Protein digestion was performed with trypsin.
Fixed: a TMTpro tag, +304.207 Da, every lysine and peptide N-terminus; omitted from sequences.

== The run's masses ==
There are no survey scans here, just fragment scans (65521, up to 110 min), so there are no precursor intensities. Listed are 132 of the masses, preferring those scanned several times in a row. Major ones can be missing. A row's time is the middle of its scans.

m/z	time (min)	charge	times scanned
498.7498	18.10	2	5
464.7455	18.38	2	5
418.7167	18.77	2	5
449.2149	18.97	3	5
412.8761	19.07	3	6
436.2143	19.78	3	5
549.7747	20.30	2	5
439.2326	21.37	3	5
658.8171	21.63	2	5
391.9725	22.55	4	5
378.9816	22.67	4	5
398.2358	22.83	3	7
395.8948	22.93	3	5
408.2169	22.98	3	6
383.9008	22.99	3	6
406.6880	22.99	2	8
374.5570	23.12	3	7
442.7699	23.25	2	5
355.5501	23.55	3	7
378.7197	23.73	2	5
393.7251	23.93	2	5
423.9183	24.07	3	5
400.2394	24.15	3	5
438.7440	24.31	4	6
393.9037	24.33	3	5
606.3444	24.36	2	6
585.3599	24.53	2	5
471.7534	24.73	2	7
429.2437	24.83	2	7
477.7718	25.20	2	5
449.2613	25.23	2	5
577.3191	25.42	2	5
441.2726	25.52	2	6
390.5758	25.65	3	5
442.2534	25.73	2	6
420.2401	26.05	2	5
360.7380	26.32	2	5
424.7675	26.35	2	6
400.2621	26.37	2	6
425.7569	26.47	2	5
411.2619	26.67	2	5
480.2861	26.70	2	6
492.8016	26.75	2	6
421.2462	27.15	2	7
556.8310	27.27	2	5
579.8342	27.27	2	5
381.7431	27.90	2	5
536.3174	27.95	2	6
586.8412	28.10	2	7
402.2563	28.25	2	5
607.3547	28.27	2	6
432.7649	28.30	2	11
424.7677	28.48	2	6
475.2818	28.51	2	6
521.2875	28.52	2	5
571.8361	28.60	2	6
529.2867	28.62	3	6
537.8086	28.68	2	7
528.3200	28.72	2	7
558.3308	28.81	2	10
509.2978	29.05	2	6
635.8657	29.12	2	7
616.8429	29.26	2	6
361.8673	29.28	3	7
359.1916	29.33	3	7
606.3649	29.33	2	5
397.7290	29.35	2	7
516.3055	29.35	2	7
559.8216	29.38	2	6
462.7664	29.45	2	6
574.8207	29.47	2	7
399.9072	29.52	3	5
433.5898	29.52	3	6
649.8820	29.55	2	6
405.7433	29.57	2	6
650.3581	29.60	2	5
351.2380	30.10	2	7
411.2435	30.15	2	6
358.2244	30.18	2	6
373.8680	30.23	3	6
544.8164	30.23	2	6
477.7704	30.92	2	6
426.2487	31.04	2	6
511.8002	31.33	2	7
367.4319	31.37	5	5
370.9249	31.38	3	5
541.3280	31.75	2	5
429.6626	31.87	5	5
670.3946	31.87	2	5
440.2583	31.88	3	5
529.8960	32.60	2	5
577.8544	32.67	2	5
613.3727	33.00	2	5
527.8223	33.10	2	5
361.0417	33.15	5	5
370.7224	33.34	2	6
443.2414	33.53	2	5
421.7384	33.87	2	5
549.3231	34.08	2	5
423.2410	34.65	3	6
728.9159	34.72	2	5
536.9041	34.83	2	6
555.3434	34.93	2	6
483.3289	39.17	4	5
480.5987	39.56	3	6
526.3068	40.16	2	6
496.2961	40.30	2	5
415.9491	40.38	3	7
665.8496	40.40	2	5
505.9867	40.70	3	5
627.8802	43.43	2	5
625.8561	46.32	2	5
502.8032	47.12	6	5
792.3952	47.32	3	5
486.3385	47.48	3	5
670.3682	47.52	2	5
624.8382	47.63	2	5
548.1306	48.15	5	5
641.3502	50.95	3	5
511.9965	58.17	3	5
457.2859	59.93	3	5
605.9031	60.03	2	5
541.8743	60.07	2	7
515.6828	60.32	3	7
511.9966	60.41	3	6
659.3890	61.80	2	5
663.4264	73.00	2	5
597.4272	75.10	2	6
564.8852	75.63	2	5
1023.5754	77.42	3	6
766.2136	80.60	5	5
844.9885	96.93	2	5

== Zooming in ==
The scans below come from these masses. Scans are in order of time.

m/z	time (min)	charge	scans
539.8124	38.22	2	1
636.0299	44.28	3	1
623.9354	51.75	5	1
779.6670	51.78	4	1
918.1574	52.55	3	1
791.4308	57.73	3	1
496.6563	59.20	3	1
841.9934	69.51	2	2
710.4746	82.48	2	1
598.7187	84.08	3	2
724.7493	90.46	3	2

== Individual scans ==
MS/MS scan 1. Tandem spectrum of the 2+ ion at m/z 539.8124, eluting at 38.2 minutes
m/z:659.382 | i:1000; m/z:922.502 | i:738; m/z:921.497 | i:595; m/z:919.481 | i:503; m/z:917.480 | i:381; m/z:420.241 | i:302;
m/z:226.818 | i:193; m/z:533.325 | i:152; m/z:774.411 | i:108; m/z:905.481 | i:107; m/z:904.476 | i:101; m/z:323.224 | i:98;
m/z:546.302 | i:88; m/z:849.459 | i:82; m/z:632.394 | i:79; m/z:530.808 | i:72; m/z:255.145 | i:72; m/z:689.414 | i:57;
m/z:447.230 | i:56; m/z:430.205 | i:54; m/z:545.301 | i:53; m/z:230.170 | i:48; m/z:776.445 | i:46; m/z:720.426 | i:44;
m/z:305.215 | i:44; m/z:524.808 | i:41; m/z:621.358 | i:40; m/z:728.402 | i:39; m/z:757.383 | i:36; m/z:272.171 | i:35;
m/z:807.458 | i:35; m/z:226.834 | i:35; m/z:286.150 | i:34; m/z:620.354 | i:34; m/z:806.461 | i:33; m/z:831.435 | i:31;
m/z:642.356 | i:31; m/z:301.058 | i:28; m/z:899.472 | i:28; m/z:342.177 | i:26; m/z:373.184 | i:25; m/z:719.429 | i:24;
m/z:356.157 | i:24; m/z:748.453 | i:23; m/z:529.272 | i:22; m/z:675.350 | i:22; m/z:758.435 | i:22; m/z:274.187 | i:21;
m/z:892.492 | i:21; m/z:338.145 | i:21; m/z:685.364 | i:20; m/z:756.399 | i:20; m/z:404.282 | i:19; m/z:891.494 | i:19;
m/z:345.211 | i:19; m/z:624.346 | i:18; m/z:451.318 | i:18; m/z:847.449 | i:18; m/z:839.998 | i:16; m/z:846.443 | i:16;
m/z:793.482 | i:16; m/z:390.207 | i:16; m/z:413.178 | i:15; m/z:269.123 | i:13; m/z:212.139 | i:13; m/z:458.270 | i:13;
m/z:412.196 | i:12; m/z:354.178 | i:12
Proposed sequence: N(deam)LVGSQR
ID confidence: secure
Other possibilities: n/a
Fragment ions:
  390.207 y(3)
  447.230 y(4)
  546.302 y(5)
  659.382 y(6)
  420.241 b(1)
  533.325 b(2)
  632.394 b(3)
  689.414 b(4)
  776.445 b(5)
  286.150 y(2)-NH3
  373.184 y(3)-NH3
  430.205 y(4)-NH3
  529.272 y(5)-NH3
  642.356 y(6)-NH3
  758.435 b(5)-H2O
  748.453 a(5)
  530.808 parent-H2O^2+
  305.215 whole tag

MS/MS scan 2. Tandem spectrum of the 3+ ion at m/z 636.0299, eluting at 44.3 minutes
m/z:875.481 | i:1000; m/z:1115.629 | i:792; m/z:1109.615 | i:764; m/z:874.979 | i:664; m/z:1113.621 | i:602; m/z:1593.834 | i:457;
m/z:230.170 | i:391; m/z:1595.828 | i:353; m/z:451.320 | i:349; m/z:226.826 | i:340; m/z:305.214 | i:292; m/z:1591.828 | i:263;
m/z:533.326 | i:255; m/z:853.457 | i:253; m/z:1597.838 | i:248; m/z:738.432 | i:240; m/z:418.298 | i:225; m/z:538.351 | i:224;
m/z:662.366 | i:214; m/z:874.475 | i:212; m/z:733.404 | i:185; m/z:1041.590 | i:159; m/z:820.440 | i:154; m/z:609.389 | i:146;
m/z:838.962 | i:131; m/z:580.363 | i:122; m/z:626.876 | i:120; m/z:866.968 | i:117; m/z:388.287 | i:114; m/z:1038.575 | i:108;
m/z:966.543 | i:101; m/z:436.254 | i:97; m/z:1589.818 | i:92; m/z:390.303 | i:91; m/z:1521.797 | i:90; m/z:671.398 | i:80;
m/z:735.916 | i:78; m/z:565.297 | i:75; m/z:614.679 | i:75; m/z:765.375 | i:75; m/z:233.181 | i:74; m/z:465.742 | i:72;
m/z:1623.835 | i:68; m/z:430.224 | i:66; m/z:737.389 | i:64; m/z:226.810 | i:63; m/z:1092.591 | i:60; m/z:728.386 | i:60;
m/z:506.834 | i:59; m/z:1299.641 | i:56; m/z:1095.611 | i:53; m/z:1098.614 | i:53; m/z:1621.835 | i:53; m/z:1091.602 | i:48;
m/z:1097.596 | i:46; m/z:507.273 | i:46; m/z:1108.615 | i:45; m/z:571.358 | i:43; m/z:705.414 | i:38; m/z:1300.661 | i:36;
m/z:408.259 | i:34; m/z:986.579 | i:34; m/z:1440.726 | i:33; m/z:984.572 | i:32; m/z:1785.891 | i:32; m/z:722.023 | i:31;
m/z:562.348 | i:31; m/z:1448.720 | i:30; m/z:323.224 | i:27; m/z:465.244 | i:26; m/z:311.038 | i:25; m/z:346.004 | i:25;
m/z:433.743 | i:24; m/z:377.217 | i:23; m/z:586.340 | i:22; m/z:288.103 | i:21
Proposed sequence: MEAEEKEK
ID confidence: probable
Other possibilities: n/a
Fragment ions:
  451.320 y(1)
  580.363 y(2)
  506.834 y(3)^2+
  571.358 y(4)^2+
  671.398 y(6)^2+
  735.916 y(7)^2+
  436.254 b(1)
  565.297 b(2)
  765.375 b(4)
  728.386 b(7)^2+
  562.348 y(2)-H2O
  626.876 y(5)-H2O^2+
  408.259 a(1)
  305.214 whole tag

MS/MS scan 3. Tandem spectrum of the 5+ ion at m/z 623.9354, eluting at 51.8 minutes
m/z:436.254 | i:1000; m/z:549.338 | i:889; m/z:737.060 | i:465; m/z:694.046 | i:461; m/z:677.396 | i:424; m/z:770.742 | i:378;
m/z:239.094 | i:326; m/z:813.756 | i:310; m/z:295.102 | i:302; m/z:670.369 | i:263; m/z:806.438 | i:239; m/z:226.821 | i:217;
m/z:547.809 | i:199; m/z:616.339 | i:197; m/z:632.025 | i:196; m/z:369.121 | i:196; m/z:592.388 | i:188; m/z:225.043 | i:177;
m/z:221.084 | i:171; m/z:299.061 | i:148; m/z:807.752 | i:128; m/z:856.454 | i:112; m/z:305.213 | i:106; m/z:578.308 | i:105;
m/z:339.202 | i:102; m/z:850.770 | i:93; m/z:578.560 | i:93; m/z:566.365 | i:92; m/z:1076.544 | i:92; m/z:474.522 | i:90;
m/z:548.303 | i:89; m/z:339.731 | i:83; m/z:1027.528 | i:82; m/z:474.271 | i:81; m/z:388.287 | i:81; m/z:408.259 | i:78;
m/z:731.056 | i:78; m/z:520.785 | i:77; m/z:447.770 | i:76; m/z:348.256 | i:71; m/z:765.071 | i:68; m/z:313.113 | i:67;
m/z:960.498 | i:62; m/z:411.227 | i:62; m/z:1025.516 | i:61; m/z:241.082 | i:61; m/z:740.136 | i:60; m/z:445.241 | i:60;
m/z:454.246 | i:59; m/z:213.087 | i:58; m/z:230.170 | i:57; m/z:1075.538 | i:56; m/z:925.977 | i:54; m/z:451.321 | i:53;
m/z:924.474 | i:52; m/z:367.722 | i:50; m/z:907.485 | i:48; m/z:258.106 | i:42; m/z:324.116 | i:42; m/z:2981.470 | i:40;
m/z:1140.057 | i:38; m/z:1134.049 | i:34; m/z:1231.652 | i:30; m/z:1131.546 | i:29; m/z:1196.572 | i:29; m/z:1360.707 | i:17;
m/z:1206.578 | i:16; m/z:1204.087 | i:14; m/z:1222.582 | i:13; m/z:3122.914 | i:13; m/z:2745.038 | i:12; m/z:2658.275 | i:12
Proposed sequence: MIQETEADTKEHAESEAKR
ID confidence: secure
Other possibilities: n/a
Fragment ions:
  339.731 y(3)^2+
  226.821 y(3)^3+
  447.770 y(5)^2+
  547.809 y(7)^2+
  616.339 y(8)^2+
  411.227 y(8)^3+
  1360.707 y(9)
  454.246 y(9)^3+
  632.025 y(11)^3+
  670.369 y(12)^3+
  694.046 y(13)^3+
  737.060 y(14)^3+
  770.742 y(15)^3+
  813.756 y(16)^3+
  436.254 b(1)
  549.338 b(2)
  677.396 b(3)
  806.438 b(4)
  907.485 b(5)
  1222.582 b(8)
  408.259 a(1)
  258.106 QE internal
  305.213 whole tag

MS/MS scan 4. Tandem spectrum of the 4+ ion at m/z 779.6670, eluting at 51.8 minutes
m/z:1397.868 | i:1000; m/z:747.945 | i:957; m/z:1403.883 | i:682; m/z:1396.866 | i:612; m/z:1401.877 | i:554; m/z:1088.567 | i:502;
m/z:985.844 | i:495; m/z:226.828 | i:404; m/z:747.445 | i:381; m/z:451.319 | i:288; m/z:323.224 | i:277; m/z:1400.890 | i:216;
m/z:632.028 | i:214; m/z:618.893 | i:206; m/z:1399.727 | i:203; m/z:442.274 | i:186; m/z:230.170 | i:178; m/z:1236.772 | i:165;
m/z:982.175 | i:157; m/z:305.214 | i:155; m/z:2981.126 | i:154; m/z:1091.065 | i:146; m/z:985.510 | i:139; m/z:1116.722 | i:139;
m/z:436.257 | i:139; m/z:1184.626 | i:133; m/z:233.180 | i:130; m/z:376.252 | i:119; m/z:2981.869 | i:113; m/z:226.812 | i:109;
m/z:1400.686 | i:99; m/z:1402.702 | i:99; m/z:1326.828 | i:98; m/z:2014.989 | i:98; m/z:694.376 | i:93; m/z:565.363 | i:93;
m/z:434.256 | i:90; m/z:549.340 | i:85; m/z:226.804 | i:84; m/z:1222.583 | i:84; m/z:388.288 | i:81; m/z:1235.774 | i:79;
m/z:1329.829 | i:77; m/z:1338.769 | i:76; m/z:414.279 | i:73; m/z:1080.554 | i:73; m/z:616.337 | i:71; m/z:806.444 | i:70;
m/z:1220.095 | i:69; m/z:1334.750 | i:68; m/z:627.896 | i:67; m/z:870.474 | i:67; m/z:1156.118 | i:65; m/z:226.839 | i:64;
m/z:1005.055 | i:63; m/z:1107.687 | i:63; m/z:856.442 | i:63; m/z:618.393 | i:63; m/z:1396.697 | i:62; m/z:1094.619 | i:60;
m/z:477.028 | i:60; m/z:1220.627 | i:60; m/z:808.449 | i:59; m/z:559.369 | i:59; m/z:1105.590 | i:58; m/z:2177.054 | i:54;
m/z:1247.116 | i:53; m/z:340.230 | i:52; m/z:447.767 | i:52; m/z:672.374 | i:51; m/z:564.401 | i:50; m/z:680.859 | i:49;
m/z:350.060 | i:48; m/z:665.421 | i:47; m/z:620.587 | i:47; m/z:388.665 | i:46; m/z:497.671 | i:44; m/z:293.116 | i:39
The same neutral mass as scan 3, at another charge and at about the same time. Shared peaks include scan 3's b(1), b(2), b(4), b(8), y(3)^3+, y(5)^2+, y(8)^2+ and y(11)^3+.
Proposed sequence: MIQETEADTKEHAESEAKR
ID confidence: probable
Other possibilities: n/a
Fragment ions:
  226.828 y(3)^3+
  447.767 y(5)^2+
  1094.619 y(7)
  616.337 y(8)^2+
  680.859 y(9)^2+
  632.028 y(11)^3+
  1005.055 y(12)^2+
  856.442 y(17)^3+
  436.257 b(1)
  549.340 b(2)
  806.444 b(4)
  1222.583 b(8)
  305.214 whole tag

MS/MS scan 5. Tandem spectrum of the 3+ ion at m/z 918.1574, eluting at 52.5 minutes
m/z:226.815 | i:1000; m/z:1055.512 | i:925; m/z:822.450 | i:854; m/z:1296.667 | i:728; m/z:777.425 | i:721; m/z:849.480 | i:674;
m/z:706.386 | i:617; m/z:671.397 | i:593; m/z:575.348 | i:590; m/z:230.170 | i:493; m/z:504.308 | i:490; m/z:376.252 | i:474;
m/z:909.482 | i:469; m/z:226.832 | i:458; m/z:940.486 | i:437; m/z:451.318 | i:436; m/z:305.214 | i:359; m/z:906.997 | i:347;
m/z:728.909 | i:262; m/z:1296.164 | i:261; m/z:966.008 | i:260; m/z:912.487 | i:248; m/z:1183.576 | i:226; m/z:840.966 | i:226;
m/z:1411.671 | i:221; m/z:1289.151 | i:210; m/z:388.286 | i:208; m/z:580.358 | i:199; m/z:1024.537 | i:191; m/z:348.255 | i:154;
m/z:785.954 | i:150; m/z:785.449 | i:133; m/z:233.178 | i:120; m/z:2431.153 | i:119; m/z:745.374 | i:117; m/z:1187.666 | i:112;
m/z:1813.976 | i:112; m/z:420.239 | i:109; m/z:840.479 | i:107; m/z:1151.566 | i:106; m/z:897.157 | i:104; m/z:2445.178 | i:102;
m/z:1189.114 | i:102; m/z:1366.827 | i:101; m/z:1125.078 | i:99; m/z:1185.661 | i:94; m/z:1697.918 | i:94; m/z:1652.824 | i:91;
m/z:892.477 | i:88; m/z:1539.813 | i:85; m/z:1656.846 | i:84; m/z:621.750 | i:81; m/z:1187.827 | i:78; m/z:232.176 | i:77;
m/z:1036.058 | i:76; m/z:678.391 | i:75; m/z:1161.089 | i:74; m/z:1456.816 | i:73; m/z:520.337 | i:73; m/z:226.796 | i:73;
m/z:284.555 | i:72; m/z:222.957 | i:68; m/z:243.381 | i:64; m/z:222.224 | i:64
Proposed sequence: AQAMAYDQIDKSP(ox)EEK
ID confidence: favoured
Other possibilities: n/a
Fragment ions:
  451.318 y(1)
  580.358 y(2)
  822.450 y(4)
  909.482 y(5)
  671.397 y(6)^2+
  1456.816 y(7)
  728.909 y(7)^2+
  785.449 y(8)^2+
  849.480 y(9)^2+
  906.997 y(10)^2+
  1125.078 y(14)^2+
  1189.114 y(15)^2+
  376.252 b(1)
  504.308 b(2)
  575.348 b(3)
  706.386 b(4)
  777.425 b(5)
  940.486 b(6)
  1055.512 b(7)
  1183.576 b(8)
  1296.667 b(9)
  1411.671 b(10)
  966.008 b(12)^2+
  1151.566 b(15)^2+
  840.479 y(9)-H2O^2+
  840.966 y(9)-NH3^2+
  348.255 a(1)
  678.391 a(4)
  912.487 parent-NH3^3+
  520.337 KS internal
  305.214 whole tag
  785.954 y(8)^2+ isotope

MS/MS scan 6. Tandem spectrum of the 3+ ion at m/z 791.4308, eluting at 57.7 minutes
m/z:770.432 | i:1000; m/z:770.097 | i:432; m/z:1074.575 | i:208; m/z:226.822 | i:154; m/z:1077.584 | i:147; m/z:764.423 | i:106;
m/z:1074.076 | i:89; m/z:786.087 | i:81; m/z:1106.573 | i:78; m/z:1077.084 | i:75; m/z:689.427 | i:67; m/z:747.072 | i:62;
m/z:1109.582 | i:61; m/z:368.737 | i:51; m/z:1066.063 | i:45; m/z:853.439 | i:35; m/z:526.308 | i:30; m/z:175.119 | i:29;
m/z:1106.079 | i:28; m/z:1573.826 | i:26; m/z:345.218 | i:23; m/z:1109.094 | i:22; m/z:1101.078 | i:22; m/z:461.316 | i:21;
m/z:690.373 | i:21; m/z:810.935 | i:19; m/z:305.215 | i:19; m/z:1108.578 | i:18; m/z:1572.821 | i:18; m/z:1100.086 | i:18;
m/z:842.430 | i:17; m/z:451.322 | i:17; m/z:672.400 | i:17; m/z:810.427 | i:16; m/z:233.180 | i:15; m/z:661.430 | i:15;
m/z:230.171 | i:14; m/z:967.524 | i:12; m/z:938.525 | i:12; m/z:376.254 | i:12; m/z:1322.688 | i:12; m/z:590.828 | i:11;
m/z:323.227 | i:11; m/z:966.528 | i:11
Proposed sequence: RLDM(ox)LNEELSDKER
ID confidence: probable
Other possibilities: n/a
Fragment ions:
  175.119 y(1)
  368.737 y(3)^2+
  938.525 y(5)
  526.308 y(6)^2+
  590.828 y(7)^2+
  842.430 y(11)^2+
  461.316 b(1)
  689.427 b(3)
  345.218 b(3)^2+
  810.427 y(11)-CH4SO^2+
  672.400 b(3)-NH3
  1572.821 b(11)-CH4SO
  661.430 a(3)
  770.097 parent-CH4SO^3+
  305.215 whole tag
  770.432 parent-CH4SO^3+ isotope
  810.935 y(11)-CH4SO^2+ isotope
  1573.826 b(11)-CH4SO isotope

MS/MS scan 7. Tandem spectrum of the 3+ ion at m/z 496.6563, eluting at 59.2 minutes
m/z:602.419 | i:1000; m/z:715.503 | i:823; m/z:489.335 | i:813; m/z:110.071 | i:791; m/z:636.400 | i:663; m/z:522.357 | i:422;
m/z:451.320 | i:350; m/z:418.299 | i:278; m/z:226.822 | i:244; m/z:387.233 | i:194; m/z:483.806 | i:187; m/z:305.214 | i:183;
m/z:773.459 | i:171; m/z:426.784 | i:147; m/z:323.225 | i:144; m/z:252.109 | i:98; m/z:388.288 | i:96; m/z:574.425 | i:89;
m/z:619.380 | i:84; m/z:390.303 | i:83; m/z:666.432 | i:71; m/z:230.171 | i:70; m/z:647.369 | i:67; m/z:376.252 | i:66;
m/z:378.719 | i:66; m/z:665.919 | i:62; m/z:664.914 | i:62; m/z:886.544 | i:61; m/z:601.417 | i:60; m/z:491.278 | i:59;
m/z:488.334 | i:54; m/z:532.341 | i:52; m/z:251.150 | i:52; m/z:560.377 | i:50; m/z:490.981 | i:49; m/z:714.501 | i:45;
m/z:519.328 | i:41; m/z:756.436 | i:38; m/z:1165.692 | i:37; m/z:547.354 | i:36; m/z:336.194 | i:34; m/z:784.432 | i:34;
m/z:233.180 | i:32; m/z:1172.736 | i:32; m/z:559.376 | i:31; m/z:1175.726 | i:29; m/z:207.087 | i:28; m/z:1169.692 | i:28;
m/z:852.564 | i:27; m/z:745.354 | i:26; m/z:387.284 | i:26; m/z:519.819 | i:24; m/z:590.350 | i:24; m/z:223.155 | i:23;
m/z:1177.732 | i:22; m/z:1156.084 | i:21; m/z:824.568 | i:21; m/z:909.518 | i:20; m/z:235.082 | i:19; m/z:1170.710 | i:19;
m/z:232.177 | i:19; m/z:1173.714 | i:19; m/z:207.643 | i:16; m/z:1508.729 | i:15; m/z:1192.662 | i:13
Proposed sequence: IAILHNAK
ID confidence: secure
Other possibilities: n/a
Fragment ions:
  451.320 y(1)
  522.357 y(2)
  636.400 y(3)
  773.459 y(4)
  387.233 y(4)^2+
  886.544 y(5)
  418.299 b(1)
  489.335 b(2)
  602.419 b(3)
  715.503 b(4)
  852.564 b(5)
  426.784 b(5)^2+
  483.806 b(6)^2+
  519.328 b(7)^2+
  619.380 y(3)-NH3
  756.436 y(4)-NH3
  378.719 y(4)-NH3^2+
  390.303 a(1)
  574.425 a(3)
  824.568 a(5)
  490.981 parent-NH3^3+
  223.155 LH-CO internal
  251.150 LH internal
  252.109 HN internal
  110.071 H immonium
  305.214 whole tag

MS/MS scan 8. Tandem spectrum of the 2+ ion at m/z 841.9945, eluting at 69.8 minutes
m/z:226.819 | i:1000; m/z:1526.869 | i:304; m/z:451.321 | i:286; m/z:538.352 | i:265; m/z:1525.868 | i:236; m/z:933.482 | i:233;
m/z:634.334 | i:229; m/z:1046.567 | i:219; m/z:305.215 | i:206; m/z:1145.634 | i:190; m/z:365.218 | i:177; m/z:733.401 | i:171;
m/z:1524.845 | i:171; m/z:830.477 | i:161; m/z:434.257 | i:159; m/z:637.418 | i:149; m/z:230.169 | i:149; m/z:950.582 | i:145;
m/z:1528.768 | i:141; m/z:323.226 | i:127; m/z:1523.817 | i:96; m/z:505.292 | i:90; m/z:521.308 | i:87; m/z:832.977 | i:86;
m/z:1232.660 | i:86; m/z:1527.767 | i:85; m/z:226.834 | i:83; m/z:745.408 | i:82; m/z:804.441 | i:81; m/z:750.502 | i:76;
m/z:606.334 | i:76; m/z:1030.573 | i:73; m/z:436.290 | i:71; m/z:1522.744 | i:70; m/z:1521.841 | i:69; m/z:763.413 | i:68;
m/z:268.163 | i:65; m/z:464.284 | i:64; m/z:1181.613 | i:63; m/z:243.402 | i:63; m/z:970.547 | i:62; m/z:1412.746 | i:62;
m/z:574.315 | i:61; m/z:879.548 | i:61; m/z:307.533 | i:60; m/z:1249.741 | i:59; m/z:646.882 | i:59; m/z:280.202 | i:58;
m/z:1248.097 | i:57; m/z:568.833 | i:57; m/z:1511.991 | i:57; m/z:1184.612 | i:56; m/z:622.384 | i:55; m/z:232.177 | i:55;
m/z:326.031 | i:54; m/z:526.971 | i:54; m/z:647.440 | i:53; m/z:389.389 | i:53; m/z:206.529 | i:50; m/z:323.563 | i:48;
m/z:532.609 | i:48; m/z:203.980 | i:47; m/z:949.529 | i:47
Proposed sequence: EAEVAELVSK
ID confidence: secure
Other possibilities: n/a
Fragment ions:
  451.321 y(1)
  538.352 y(2)
  637.418 y(3)
  750.502 y(4)
  879.548 y(5)
  950.582 y(6)
  1249.741 y(9)
  434.257 b(1)
  505.292 b(2)
  634.334 b(3)
  733.401 b(4)
  804.441 b(5)
  933.482 b(6)
  1046.567 b(7)
  1145.634 b(8)
  1232.660 b(9)
  606.334 a(3)
  305.215 whole tag

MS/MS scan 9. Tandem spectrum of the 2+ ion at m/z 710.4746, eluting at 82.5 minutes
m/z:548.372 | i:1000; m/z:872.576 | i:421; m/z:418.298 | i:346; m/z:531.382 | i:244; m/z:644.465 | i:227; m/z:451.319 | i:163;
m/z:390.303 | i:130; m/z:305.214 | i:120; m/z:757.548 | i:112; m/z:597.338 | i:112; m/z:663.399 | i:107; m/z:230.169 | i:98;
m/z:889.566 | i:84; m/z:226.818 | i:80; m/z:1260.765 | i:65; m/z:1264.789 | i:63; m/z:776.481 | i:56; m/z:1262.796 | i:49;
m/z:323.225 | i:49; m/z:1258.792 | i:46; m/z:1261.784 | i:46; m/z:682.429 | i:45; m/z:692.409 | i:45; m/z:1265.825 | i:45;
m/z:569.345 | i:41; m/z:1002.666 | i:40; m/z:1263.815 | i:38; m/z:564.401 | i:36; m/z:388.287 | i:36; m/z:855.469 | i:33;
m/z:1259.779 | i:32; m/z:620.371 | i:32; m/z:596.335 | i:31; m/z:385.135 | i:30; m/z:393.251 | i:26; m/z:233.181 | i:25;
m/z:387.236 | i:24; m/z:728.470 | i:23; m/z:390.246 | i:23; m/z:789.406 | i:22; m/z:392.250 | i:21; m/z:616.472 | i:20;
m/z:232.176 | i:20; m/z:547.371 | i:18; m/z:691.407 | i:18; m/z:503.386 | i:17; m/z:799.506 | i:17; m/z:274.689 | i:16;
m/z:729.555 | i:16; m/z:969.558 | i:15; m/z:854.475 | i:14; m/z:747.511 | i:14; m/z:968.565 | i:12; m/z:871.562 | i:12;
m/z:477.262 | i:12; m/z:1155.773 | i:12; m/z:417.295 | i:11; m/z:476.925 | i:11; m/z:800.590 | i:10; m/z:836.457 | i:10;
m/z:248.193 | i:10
Proposed sequence: LILIDPK
ID confidence: secure
Other possibilities: n/a
Fragment ions:
  451.319 y(1)
  548.372 y(2)
  663.399 y(3)
  776.481 y(4)
  889.566 y(5)
  418.298 b(1)
  531.382 b(2)
  644.465 b(3)
  757.548 b(4)
  872.576 b(5)
  871.562 y(5)-H2O
  390.303 a(1)
  503.386 a(2)
  616.472 a(3)
  729.555 a(4)
  305.214 whole tag

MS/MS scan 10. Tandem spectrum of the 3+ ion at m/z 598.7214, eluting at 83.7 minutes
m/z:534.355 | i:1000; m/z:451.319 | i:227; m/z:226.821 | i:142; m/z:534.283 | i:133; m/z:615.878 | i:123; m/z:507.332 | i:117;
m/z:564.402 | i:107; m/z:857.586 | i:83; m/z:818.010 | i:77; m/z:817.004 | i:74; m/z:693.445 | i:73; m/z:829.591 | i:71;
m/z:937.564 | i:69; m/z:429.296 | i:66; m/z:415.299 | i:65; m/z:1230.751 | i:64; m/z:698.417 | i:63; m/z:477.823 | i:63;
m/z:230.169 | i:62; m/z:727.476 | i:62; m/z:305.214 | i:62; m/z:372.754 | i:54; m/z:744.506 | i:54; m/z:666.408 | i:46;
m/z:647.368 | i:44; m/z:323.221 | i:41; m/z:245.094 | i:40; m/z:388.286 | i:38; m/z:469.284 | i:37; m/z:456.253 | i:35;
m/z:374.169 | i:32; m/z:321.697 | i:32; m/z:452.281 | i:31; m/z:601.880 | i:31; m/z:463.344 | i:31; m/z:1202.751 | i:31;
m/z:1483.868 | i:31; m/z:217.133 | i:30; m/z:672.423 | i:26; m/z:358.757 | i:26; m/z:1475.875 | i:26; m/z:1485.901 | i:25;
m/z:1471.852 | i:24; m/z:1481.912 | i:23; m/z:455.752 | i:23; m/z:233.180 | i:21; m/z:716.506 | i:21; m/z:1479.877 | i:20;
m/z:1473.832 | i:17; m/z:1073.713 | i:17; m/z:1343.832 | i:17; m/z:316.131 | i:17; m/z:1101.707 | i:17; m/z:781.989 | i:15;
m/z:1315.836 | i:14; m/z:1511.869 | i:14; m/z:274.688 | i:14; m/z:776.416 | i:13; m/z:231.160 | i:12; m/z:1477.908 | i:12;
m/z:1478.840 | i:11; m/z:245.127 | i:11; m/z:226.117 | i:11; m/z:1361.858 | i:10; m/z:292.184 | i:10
Proposed sequence: RLVALPFELK
ID confidence: secure
Other possibilities: n/a
Fragment ions:
  451.319 y(1)
  564.402 y(2)
  693.445 y(3)
  937.564 y(5)
  469.284 y(5)^2+
  231.160 b(1)^2+
  744.506 b(4)
  372.754 b(4)^2+
  857.586 b(5)
  429.296 b(5)^2+
  477.823 b(6)^2+
  1101.707 b(7)
  1230.751 b(8)
  615.878 b(8)^2+
  1343.832 b(9)
  672.423 b(9)^2+
  1202.751 y(8)-H2O
  601.880 y(8)-H2O^2+
  1315.836 y(9)-H2O
  727.476 b(4)-NH3
  716.506 a(4)
  829.591 a(5)
  1073.713 a(7)
  374.169 PFE internal
  305.214 whole tag

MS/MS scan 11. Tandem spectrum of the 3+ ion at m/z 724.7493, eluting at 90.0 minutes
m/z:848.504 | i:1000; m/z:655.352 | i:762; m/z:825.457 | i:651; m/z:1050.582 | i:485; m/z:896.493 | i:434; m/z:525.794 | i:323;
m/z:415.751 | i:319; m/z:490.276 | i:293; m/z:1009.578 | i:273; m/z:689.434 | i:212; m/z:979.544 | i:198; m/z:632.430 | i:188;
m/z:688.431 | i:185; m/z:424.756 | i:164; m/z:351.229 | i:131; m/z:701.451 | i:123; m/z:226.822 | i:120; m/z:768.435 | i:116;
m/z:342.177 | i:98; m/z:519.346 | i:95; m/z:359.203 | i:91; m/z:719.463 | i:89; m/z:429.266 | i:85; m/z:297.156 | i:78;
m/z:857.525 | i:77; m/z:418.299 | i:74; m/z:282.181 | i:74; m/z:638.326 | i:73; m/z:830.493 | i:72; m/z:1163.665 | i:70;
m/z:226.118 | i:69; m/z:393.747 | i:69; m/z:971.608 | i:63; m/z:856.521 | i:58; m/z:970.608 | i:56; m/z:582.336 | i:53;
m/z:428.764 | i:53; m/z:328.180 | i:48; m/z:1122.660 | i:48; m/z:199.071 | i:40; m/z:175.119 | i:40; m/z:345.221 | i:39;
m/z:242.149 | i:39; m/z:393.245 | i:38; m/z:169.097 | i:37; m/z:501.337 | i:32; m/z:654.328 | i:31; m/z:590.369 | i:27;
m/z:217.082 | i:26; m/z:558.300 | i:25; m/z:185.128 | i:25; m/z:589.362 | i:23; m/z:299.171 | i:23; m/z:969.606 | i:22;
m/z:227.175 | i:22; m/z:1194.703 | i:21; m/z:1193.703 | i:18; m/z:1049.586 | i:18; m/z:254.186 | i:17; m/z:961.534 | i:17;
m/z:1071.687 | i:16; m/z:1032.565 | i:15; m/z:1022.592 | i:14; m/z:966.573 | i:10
Proposed sequence: LTLSEMAILAGLPQAPSR
ID confidence: secure
Other possibilities: n/a
Fragment ions:
  175.119 y(1)
  359.203 y(3)
  558.300 y(5)
  655.352 y(6)
  328.180 y(6)^2+
  768.435 y(7)
  825.457 y(8)
  896.493 y(9)
  1009.578 y(10)
  1122.660 y(11)
  1193.703 y(12)
  418.299 b(1)
  519.346 b(2)
  632.430 b(3)
  719.463 b(4)
  848.504 b(5)
  979.544 b(6)
  1050.582 b(7)
  1163.665 b(8)
  342.177 y(3)-NH3
  638.326 y(6)-NH3
  501.337 b(2)-H2O
  701.451 b(4)-H2O
  830.493 b(5)-H2O
  961.534 b(6)-H2O
  1032.565 b(7)-H2O
  1022.592 a(7)
  169.097 AP internal
  185.128 AI internal
  199.071 SE-H2O internal
  217.082 SE internal
  226.118 PQ internal
  227.175 IL internal
  242.149 LAG internal
  297.156 PQA internal
  1194.703 y(12) isotope

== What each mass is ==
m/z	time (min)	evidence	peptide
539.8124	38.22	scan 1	N(deam)LVGSQR
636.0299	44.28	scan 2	MEAEEKEK
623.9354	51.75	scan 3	MIQETEADTKEHAESEAKR
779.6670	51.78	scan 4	MIQETEADTKEHAESEAKR
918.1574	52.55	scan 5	AQAMAYDQIDKSP(ox)EEK (uncertain)
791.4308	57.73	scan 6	RLDM(ox)LNEELSDKER
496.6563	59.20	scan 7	IAILHNAK
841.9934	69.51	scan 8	EAEVAELVSK
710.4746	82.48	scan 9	LILIDPK
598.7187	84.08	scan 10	RLVALPFELK
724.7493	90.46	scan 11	LTLSEMAILAGLPQAPSR